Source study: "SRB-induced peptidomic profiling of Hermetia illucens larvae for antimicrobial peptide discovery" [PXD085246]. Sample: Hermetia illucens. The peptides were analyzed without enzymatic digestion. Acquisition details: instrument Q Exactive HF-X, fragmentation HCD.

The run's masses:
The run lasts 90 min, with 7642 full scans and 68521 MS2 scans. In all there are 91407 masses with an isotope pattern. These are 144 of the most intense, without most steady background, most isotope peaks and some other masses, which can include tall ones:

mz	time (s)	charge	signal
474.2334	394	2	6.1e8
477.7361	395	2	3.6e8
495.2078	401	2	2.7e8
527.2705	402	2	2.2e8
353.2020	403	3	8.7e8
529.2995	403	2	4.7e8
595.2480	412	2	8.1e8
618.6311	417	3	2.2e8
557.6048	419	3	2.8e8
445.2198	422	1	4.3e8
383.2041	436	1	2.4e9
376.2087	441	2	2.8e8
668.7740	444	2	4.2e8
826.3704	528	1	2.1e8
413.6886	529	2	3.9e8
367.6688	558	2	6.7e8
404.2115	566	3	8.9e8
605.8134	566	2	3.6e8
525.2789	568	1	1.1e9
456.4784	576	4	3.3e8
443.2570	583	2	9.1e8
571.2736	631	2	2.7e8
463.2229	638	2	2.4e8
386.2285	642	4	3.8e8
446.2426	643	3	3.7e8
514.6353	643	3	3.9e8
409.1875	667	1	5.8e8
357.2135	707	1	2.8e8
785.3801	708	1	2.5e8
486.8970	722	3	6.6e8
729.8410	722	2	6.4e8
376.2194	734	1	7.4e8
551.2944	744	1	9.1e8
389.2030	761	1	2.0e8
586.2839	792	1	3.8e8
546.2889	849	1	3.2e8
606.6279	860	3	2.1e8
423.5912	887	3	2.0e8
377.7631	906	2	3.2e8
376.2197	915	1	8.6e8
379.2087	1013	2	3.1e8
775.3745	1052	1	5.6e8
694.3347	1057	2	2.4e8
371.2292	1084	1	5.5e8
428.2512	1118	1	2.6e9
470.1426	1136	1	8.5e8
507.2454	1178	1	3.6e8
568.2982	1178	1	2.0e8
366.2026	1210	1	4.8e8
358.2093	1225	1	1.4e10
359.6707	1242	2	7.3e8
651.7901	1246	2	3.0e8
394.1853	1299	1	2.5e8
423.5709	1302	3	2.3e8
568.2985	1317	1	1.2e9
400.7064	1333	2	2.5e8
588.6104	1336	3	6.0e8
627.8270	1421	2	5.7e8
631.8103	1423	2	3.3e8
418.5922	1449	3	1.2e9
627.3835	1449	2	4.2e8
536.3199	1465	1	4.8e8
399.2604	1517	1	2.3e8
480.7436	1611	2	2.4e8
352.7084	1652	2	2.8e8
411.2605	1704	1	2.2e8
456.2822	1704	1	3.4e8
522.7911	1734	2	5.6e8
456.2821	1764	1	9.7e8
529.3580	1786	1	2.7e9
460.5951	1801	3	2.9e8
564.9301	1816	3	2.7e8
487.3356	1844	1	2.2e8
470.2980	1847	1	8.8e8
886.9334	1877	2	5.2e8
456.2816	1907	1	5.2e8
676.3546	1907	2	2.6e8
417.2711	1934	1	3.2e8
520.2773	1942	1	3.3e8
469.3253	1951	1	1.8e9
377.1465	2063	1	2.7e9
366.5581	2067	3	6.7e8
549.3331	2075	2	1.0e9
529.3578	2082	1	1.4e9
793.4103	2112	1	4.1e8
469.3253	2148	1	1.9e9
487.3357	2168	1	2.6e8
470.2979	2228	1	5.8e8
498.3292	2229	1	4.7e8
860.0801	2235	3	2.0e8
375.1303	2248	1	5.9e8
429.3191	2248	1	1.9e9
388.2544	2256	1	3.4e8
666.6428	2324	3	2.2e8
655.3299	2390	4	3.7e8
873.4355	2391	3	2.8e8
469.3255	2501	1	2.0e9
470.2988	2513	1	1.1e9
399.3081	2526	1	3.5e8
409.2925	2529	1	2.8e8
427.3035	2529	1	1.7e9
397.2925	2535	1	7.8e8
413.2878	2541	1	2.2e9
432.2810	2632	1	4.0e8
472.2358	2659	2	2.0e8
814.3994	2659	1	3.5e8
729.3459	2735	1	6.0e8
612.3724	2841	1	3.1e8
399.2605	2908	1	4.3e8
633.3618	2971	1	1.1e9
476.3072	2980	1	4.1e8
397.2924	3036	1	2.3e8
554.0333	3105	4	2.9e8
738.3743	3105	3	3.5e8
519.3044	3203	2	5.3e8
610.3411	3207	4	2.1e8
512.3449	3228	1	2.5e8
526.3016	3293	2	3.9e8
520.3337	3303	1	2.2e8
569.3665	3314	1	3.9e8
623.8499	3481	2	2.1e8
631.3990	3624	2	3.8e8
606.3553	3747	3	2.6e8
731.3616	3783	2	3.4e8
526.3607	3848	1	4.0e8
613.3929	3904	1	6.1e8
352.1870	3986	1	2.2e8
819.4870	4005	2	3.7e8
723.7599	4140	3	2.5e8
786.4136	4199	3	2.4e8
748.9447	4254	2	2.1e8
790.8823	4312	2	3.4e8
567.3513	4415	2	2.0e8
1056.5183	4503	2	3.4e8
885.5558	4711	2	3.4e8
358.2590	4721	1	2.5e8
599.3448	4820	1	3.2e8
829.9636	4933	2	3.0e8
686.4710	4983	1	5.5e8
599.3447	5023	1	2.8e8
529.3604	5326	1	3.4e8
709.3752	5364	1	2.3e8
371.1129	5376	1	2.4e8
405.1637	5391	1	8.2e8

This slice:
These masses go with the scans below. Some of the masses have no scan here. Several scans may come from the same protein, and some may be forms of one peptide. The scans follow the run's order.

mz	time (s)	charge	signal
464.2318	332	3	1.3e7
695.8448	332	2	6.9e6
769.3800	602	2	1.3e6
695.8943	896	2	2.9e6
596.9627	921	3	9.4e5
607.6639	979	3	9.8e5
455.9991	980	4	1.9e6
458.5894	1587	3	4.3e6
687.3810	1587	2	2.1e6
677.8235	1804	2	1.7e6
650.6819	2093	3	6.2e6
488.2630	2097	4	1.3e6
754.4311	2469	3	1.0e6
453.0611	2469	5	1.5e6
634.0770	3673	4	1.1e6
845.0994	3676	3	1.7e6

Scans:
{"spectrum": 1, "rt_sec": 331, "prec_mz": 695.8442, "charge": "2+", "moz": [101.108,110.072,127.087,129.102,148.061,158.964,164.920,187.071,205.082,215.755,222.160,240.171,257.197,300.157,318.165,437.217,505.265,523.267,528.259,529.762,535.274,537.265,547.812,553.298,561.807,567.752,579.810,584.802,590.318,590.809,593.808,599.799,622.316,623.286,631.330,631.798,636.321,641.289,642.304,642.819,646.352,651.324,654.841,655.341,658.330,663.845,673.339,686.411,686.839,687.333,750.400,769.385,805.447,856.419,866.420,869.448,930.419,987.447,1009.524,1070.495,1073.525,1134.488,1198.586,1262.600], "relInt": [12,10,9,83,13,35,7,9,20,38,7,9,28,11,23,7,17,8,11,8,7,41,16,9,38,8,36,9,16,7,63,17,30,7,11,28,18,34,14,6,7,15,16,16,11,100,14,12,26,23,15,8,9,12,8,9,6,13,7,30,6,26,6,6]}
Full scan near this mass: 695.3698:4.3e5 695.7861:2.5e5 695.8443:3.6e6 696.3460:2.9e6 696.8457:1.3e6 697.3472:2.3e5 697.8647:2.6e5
Putative peptide: KKM(+15.99)MSKHGEIGE
Confidence: 95%
Close rivals: KKMM(+15.99)SKHGEIGE, probability 5%
From: Ferritin (HERILL_LOCUS8193, A0A7R8USN4)
Assigned peaks (top candidate): 663.845 (p-CH4SO++), 593.808 (b10++), 537.265 (b9++), 641.289 (y6+), 1070.495 (y10-CH4SO+), 257.197 (b2+), 631.798 (y11++), 1134.488 (y10+), 686.839 (p-H2O++), 318.165 (y3+), 687.333 (p-NH3++), 205.082 (y2+), 599.799 (y11-CH4SO++), 750.400 (b6+), 148.061 (y1+), 856.419 (y8+), 101.108 (a1+), 300.157 (y3-H2O+), 528.259 (b9-H2O++), 110.072 (H immonium), 187.071 (y2-H2O+), 869.448 (b7-H2O+), 584.802 (b10-H2O++), 240.171 (b2-NH3+), 567.752 (y10++), 769.385 (y7+), 535.274 (b4+), 437.217 (internal HGEI), 1009.524 (b9-CH4SO+), 1073.525 (b9+), 1198.586 (y11-CH4SO+)

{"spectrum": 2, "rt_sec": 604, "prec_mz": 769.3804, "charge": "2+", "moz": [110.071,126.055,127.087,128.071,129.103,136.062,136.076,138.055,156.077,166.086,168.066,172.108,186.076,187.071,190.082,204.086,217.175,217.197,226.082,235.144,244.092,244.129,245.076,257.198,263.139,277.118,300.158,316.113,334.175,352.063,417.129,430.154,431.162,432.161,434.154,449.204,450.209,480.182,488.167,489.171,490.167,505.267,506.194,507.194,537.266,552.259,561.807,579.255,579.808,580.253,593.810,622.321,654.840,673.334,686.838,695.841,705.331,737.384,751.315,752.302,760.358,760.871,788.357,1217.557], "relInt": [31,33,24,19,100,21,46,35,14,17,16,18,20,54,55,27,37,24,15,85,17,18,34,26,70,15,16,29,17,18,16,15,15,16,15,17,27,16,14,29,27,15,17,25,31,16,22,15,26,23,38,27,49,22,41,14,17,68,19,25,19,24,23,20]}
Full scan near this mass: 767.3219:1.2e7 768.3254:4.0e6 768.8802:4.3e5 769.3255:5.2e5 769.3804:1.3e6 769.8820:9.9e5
Against scan 1, this peptide measures about 147.07 Da heavier. Shared peaks include scan 1's b2+, b9++ and b10++. Moved by the same mass, divided by the ion's charge: that scan's y6+ to 788.357 (y7+ here), y11++ to 705.331 (y12++ here).
Putative peptide: KKMM(+15.99)SKHGEIGEF
Confidence: 65%
Close rivals: KKM(+15.99)MSKHGEIGEF, probability 35%
From: Ferritin (HERILL_LOCUS8193, A0A7R8USN4)
Assigned peaks (top candidate): 737.384 (p-CH4SO++), 686.838 (b12++), 593.810 (b10++), 537.266 (b9++), 110.071 (H immonium), 622.321 (b11++), 257.198 (b2+), 760.871 (p-NH3++), 788.357 (y7+), 673.334 (y12-CH4SO++), 1217.557 (y11-CH4SO+), 705.331 (y12++), 166.086 (y1+), 277.118 (y2-H2O+)

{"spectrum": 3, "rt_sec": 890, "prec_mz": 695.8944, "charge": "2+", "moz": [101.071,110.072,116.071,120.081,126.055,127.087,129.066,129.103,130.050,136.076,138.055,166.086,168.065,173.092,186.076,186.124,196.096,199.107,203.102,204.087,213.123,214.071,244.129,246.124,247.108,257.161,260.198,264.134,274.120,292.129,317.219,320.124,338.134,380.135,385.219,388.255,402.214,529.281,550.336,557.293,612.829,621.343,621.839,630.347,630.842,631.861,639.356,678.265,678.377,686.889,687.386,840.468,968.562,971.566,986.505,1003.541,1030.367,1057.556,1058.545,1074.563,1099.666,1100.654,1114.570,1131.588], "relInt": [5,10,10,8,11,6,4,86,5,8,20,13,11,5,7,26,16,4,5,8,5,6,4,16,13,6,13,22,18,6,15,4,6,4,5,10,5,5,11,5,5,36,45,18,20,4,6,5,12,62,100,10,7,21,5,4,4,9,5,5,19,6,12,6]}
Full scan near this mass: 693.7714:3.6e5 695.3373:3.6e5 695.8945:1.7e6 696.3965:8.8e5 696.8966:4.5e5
Putative peptide: QYKGQRELAGKL
Confidence: 99%
From: Ferritin (HERILL_LOCUS8193, A0A7R8USN4)
Assigned peaks: 687.386 (p-NH3++), 686.889 (p-H2O++), 621.839 (b11-NH3++), 621.343 (b11-H2O++), 186.124 (internal KG), 264.134 (a2+), 971.566 (y9+), 1099.666 (y10+), 630.347 (b11++), 274.120 (b2-H2O+), 317.219 (y3+), 260.198 (y2+), 1114.570 (b10-NH3+), 550.336 (y10++), 388.255 (y4+), 1057.556 (b9-NH3+), 136.076 (Y immonium), 257.161 (internal AGK), 292.129 (b2+), 1131.588 (b10+), 101.071 (a1+), 529.281 (b9-NH3++), 1074.563 (b9+), 557.293 (b10-H2O++), 402.214 (b3-H2O+), 986.505 (b8-NH3+), 631.861 (y11++), 1003.541 (b8+), 129.066 (internal AG)

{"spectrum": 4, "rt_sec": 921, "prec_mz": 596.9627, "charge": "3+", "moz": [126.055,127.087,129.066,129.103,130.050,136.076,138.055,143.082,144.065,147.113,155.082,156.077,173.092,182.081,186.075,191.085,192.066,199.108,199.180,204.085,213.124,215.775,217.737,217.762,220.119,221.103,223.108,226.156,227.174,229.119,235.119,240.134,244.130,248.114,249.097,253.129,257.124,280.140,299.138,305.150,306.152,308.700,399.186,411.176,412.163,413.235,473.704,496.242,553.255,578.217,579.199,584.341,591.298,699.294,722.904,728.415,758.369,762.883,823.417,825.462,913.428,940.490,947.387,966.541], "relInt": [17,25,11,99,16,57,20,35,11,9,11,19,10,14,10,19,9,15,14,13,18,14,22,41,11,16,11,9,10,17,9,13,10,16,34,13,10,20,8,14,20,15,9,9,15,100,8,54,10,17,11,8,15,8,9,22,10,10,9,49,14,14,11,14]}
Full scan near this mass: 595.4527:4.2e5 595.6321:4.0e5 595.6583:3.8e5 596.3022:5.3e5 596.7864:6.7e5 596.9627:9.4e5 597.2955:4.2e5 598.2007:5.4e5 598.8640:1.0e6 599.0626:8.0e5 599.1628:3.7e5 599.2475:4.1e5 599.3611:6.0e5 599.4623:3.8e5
Putative peptide: QHYYEKDPKRVYY
Confidence: 90%
From: Alpha-1,4 glucan phosphorylase (HERILL_LOCUS2642, A0A7R8YRF0)
Assigned peaks: 413.235 (y6++), 136.076 (Y immonium), 825.462 (y6+), 249.097 (b2-NH3+), 728.415 (y5+), 248.114 (b2-H2O+), 412.163 (b3-NH3+), 940.490 (y7+), 182.081 (y1+), 947.387 (b7-NH3+), 411.176 (b3-H2O+), 473.704 (b7-H2O++)

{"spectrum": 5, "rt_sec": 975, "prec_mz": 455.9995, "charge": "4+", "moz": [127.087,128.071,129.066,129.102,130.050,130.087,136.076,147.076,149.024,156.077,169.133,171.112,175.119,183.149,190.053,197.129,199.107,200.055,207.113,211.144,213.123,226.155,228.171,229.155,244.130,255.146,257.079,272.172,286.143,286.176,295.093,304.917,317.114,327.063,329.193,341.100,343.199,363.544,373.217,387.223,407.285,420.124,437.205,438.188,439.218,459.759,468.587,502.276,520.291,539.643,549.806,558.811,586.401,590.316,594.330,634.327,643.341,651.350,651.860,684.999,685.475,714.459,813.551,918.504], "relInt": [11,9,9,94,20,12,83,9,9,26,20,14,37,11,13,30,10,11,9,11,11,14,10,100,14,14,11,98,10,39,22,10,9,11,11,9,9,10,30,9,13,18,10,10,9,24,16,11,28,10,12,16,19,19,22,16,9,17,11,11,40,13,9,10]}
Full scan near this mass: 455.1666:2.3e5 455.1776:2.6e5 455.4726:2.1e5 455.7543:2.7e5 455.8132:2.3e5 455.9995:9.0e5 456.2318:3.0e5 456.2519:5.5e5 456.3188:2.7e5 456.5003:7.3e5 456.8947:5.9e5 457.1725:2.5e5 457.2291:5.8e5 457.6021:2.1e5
Putative peptide: YNRIKKDPTANFTPR
Confidence: 99%
From: Alpha-1,4 glucan phosphorylase (HERILL_LOCUS2642, A0A7R8YRF0)
Assigned peaks: 272.172 (y2+), 136.076 (Y immonium), 175.119 (y1+), 373.217 (y3+), 520.291 (y4+), 459.759 (b7++), 594.330 (b10++), 651.350 (b11++), 634.327 (y5+), 558.811 (b9++), 255.146 (y2-NH3+), 549.806 (b9-H2O++), 502.276 (y4-H2O+), 329.193 (b5-H2O++), 918.504 (b7+)

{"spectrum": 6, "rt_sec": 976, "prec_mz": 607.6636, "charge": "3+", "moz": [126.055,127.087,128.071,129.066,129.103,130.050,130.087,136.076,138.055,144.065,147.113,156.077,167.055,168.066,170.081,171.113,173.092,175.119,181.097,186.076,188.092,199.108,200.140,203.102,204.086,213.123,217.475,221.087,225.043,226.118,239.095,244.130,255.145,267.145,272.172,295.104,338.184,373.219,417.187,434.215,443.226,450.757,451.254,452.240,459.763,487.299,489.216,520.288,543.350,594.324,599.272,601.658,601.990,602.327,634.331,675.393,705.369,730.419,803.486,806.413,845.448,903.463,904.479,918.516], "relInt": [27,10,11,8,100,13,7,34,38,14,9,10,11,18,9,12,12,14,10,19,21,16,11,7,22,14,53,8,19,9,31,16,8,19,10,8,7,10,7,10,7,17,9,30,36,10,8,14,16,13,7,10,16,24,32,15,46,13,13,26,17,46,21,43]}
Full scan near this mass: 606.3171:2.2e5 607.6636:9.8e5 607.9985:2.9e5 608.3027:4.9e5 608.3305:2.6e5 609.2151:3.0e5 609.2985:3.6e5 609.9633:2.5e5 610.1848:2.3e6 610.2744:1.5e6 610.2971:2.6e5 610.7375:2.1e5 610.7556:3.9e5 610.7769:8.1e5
The same neutral mass as scan 5, in a different charge state and at about the same time. Shared peaks include scan 5's b7+, b7++, b10++, y1+, y2+, y3+, y4+ and y5+.
Putative peptide: YNRIKKDPTANFTPR
Confidence: 99%
From: Alpha-1,4 glucan phosphorylase (HERILL_LOCUS2642, A0A7R8YRF0)
Assigned peaks: 705.369 (y6+), 903.463 (y8+), 918.516 (b7+), 459.763 (b7++), 136.076 (Y immonium), 634.331 (y5+), 452.240 (y8++), 806.413 (y7+), 602.327 (p-NH3+++ M+1), 450.757 (b7-H2O++), 601.990 (p-NH3+++), 675.393 (b5+), 520.288 (y4+), 175.119 (y1+), 594.324 (b10++), 803.486 (b6+), 601.658 (p-H2O+++), 373.219 (y3+), 272.172 (y2+), 434.215 (b3+), 451.254 (b7-NH3++), 255.145 (y2-NH3+), 417.187 (b3-NH3+)

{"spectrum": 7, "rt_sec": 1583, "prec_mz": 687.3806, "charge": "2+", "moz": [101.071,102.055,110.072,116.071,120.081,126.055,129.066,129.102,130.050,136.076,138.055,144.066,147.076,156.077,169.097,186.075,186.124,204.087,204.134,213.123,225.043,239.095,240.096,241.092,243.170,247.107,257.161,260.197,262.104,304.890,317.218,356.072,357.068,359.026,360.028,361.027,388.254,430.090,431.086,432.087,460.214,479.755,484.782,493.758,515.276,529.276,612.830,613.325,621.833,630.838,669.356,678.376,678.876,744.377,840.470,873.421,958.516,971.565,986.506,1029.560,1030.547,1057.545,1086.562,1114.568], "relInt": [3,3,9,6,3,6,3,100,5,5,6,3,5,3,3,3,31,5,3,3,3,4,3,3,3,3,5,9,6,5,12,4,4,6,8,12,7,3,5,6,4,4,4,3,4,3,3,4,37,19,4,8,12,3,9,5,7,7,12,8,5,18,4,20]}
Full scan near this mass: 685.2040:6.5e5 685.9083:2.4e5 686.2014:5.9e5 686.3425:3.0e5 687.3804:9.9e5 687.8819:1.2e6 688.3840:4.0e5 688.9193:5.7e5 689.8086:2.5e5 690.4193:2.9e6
Against scan 3, the neutral mass is about 17.03 Da lighter. Shared peaks include that scan's y2+, y3+, y4+ and y9+. Shifted by that mass, divided by the ion's charge: that scan's b8+ to 986.506, b9+ to 1057.545, b10+ to 1114.568, b11++ to 621.833.
Putative peptide: (-17.03)-QYKGQRELAGKL
Confidence: 99%
From: Ferritin (HERILL_LOCUS8193, A0A7R8USN4)
Assigned peaks: 621.833 (b11++), 1114.568 (b10+), 1057.545 (b9+), 317.218 (y3+), 678.876 (p-NH3++), 986.506 (b8+), 260.197 (y2+), 678.376 (p-H2O++), 971.565 (y9+), 388.254 (y4+), 958.516 (a8+), 136.076 (Y immonium), 257.161 (internal AGK), 873.421 (b7+), 460.214 (b4+), 613.325 (b11-NH3++), 612.830 (b11-H2O++), 529.276 (b9++), 243.170 (y2-NH3+), 101.071 (Q immonium), 247.107 (a2+), 744.377 (b6+), 102.055 (E immonium), 493.758 (b8++)

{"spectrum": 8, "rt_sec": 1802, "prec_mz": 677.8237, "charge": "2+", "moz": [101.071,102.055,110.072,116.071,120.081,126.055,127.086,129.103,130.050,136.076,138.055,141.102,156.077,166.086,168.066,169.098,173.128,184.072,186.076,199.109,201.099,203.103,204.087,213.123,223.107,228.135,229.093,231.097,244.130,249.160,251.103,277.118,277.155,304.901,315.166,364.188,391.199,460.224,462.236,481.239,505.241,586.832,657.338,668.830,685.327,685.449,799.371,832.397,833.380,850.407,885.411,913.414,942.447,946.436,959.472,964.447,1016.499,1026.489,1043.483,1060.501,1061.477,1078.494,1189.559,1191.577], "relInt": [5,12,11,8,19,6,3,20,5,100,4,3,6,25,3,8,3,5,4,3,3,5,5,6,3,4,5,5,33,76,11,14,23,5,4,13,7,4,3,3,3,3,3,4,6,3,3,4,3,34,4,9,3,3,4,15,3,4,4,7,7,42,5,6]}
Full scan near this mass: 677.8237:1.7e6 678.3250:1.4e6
Putative peptide: YLNNPRSNTEF
Confidence: 99%
From: Chitin-binding type-2 domain-containing protein (HERILL_LOCUS3836, A0A7R8UHH2)
Assigned peaks: 136.076 (Y immonium), 249.160 (a2+), 1078.494 (y9+), 850.407 (y7+), 166.086 (y1+), 277.155 (b2+), 120.081 (F immonium), 964.447 (y8+), 277.118 (y2-H2O+), 102.055 (E immonium), 391.199 (b3+), 685.327 (internal PRSNTE), 1191.577 (y10+), 203.103 (internal TE-CO), 231.097 (internal TE), 229.093 (internal NN), 1189.559 (b10+), 959.472 (b8+), 1043.483 (b9-NH3+), 228.135 (internal LN), 832.397 (y7-H2O+), 201.099 (internal NN-CO), 946.436 (y8-H2O+), 942.447 (b8-NH3+), 833.380 (y7-NH3+), 505.241 (b4+)

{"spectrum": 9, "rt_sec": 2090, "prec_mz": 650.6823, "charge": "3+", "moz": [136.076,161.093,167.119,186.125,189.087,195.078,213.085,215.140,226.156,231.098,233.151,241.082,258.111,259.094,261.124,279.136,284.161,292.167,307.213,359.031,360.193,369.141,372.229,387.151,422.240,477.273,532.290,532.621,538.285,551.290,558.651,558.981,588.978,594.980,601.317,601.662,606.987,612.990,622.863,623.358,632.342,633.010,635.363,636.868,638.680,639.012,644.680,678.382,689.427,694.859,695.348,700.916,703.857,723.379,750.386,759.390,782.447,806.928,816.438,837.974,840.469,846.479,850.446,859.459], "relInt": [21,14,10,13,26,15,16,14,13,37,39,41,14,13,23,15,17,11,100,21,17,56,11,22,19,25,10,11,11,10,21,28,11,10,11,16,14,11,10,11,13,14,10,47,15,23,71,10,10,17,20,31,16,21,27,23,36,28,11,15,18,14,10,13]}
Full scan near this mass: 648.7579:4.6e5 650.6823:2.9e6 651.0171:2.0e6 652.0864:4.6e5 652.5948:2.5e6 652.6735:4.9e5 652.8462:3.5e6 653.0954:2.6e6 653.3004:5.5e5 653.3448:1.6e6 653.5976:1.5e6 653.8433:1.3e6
Putative peptide: EEQYKGQRELAGKLSTL
Confidence: 99%
From: Ferritin (HERILL_LOCUS8193, A0A7R8USN4)
Assigned peaks: 644.680 (p-H2O+++), 369.141 (b3-H2O+), 636.868 (y12++), 241.082 (b2-H2O+), 233.151 (y2+), 231.098 (a2+), 782.447 (y14++), 700.916 (y13++), 806.928 (b14-H2O++), 750.386 (b13-H2O++), 189.087 (internal ST), 759.390 (b13++), 387.151 (b3+), 136.076 (Y immonium), 695.348 (b12++), 837.974 (y15-NH3++), 846.479 (y15++), 258.111 (internal EQ), 215.140 (y2-H2O+), 161.093 (internal ST-CO), 186.125 (internal KG), 259.094 (b2+), 859.459 (b15++), 292.167 (internal YK), 850.446 (b15-H2O++), 689.427 (y7+)

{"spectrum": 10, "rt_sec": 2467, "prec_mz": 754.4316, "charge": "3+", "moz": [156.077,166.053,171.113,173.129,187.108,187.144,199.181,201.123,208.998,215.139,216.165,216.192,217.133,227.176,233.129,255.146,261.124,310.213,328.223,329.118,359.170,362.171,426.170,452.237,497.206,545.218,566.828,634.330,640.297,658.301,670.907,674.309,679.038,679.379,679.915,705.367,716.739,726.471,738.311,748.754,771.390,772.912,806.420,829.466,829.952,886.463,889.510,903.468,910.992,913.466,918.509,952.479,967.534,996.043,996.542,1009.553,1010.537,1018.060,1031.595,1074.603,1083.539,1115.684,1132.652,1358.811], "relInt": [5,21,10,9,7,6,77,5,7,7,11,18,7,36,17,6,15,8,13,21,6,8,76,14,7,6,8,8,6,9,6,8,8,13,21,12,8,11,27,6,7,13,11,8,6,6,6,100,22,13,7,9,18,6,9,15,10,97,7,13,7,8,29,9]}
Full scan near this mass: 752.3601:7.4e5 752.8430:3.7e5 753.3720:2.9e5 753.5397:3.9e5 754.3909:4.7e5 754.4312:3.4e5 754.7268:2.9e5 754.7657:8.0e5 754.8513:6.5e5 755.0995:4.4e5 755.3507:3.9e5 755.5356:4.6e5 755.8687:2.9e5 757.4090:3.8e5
Against scan 6, the neutral mass is about 440.30 Da heavier. Shared peaks include scan 6's y5+, y6+, y7+, y8+ and y8++. Moved by the same mass, divided by the ion's charge: that scan's b5+ to 1115.684 (b9+ here), b7+ to 1358.811 (b11+ here), b7++ to 679.915 (b11++ here).
Putative peptide: IITLYNRIKKDPTANFTPR
Confidence: 99%
From: Alpha-1,4 glucan phosphorylase (HERILL_LOCUS2642, A0A7R8YRF0)
Assigned peaks: 903.468 (y8+), 1018.060 (y17++), 199.181 (a2+), 227.176 (b2+), 910.992 (y15++), 679.915 (b11++), 967.534 (y16++), 1009.553 (y17-NH3++), 452.237 (y8++), 328.223 (b3+), 1074.603 (y18++), 705.367 (y6+), 806.420 (y7+), 1358.811 (b11+), 1115.684 (b9+), 829.466 (y14++), 634.330 (y5+), 716.739 (y18+++), 679.038 (y17+++), 310.213 (b3-H2O+), 215.139 (internal IT), 670.907 (b11-H2O++), 187.144 (internal IT-CO), 748.754 (p-NH3+++), 255.146 (y2-NH3+)

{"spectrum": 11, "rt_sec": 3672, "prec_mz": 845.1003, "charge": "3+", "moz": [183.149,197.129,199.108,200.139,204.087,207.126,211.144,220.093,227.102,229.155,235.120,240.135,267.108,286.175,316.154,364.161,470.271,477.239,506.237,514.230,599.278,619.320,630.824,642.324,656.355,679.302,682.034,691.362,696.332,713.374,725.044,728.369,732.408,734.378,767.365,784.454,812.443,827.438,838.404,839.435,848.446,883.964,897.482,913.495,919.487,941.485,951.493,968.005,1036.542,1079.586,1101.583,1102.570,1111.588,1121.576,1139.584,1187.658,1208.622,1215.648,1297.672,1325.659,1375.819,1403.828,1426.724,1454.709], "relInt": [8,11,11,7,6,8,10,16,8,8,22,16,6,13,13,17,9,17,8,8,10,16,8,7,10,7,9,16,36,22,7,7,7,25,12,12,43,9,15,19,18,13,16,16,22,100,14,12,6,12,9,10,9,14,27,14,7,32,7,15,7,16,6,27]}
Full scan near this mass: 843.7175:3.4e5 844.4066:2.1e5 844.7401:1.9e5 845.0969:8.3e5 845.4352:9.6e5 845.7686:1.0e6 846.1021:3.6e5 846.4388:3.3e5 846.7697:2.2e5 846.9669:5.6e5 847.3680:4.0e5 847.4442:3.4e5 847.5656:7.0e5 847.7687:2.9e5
Putative peptide: AREIWGVEPTWEKLAAPHEISN
Confidence: 99%
From: Alpha-1,4 glucan phosphorylase (HERILL_LOCUS2642, A0A7R8YRF0)
Assigned peaks: 941.485 (b8+), 812.443 (b7+), 696.332 (y6+), 1454.709 (b12+), 1139.584 (b10+), 713.374 (b6+), 919.487 (b16++), 235.120 (internal PH), 848.446 (b14++), 364.161 (internal PHE), 220.093 (y2+), 913.495 (a8+), 240.135 (internal AAP), 1325.659 (b11+), 838.404 (y8+), 1121.576 (b10-H2O+), 951.493 (y9+), 883.964 (b15++), 316.154 (y3-NH3+), 767.365 (y7+), 1079.586 (y10+), 968.005 (b17++), 199.108 (internal PT), 599.278 (y5+), 656.355 (b5+), 1111.588 (a10+), 470.271 (b4+), 207.126 (internal PH-CO), 227.102 (internal EP), 514.230 (internal EPTW), 679.302 (y6-NH3+), 1297.672 (a11+), 1208.622 (y11+), 642.324 (internal PTWEK), 267.108 (internal HE), 1036.542 (b18++)

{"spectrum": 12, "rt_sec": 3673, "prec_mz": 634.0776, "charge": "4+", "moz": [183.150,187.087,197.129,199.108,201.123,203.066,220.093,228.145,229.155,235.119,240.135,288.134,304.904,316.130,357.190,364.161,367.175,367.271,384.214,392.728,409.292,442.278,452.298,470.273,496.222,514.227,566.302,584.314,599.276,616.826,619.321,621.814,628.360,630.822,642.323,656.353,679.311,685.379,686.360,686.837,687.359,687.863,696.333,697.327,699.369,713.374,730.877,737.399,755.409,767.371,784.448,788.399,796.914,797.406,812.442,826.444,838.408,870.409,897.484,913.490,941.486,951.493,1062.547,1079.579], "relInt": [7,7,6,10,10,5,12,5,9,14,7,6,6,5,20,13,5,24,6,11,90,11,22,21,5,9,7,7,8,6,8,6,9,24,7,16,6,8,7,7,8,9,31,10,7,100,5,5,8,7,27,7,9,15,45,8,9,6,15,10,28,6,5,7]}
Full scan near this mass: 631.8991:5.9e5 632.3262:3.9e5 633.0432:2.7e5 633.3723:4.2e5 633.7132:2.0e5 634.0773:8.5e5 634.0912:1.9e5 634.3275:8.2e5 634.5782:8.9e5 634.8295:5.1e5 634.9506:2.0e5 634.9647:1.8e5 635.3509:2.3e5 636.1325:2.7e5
The same neutral mass as scan 11, in a different charge state and at about the same time. Shared peaks include scan 11's b8+, y2+, y5+, y6+, y7+, y8+, y9+ and y10+.
Putative peptide: AREIWGVEPTWEKLAAPHEISN
Confidence: 99%
From: Alpha-1,4 glucan phosphorylase (HERILL_LOCUS2642, A0A7R8YRF0)
Assigned peaks: 713.374 (b6+), 812.442 (b7+), 696.333 (y6+), 941.486 (b8+), 784.448 (a7+), 470.273 (b4+), 357.190 (b3+), 656.353 (b5+), 235.119 (internal PH), 364.161 (internal PHE), 220.093 (y2+), 442.278 (a4+), 913.490 (a8+), 199.108 (internal PT), 201.123 (internal IS), 838.408 (y8+), 514.227 (internal EPTW), 796.914 (y14++), 628.360 (a5+), 599.276 (y5+), 685.379 (a6+), 755.409 (internal PTWEKL), 767.371 (y7+), 642.323 (internal PTWEK), 788.399 (y14-NH3++), 240.135 (internal AAP), 1079.579 (y10+), 951.493 (y9+), 679.311 (y6-NH3+), 288.134 (internal TW), 316.130 (internal WE), 203.066 (y2-NH3+), 228.145 (b2+)

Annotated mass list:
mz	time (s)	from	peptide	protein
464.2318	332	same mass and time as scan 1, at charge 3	KKM(+15.99)MSKHGEIGE (site uncertain)	Ferritin (A0A7R8USN4)
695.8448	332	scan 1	KKM(+15.99)MSKHGEIGE (site uncertain)	Ferritin (A0A7R8USN4)
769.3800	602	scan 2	KKMM(+15.99)SKHGEIGEF (site uncertain)	Ferritin (A0A7R8USN4)
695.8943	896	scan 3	QYKGQRELAGKL	Ferritin (A0A7R8USN4)
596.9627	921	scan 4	QHYYEKDPKRVYY	Alpha-1,4 glucan phosphorylase (A0A7R8YRF0)
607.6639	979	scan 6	YNRIKKDPTANFTPR	Alpha-1,4 glucan phosphorylase (A0A7R8YRF0)
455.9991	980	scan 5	YNRIKKDPTANFTPR	Alpha-1,4 glucan phosphorylase (A0A7R8YRF0)
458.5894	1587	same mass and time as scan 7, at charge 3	(-17.03)-QYKGQRELAGKL	Ferritin (A0A7R8USN4)
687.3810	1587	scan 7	(-17.03)-QYKGQRELAGKL	Ferritin (A0A7R8USN4)
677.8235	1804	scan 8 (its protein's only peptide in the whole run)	YLNNPRSNTEF	Chitin-binding type-2 domain-containing protein (A0A7R8UHH2) (rests on one peptide)
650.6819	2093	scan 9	EEQYKGQRELAGKLSTL	Ferritin (A0A7R8USN4)
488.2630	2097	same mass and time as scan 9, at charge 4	EEQYKGQRELAGKLSTL	Ferritin (A0A7R8USN4)
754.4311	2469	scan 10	IITLYNRIKKDPTANFTPR	Alpha-1,4 glucan phosphorylase (A0A7R8YRF0)
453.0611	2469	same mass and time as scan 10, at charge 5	IITLYNRIKKDPTANFTPR	Alpha-1,4 glucan phosphorylase (A0A7R8YRF0)
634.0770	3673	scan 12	AREIWGVEPTWEKLAAPHEISN	Alpha-1,4 glucan phosphorylase (A0A7R8YRF0)
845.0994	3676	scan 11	AREIWGVEPTWEKLAAPHEISN	Alpha-1,4 glucan phosphorylase (A0A7R8YRF0)

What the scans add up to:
- Scans 1, 2, 3, 7 and 9: 4 peptides of Ferritin (HERILL_LOCUS8193, A0A7R8USN4). These scans cover residues 170-199 of its 205 residues.
- Scans 4, 5, 6, 10, 11 and 12: 4 peptides of Alpha-1,4 glucan phosphorylase (HERILL_LOCUS2642, A0A7R8YRF0). These scans cover residues 73-85, 584-602 and 822-843 of its 843 residues.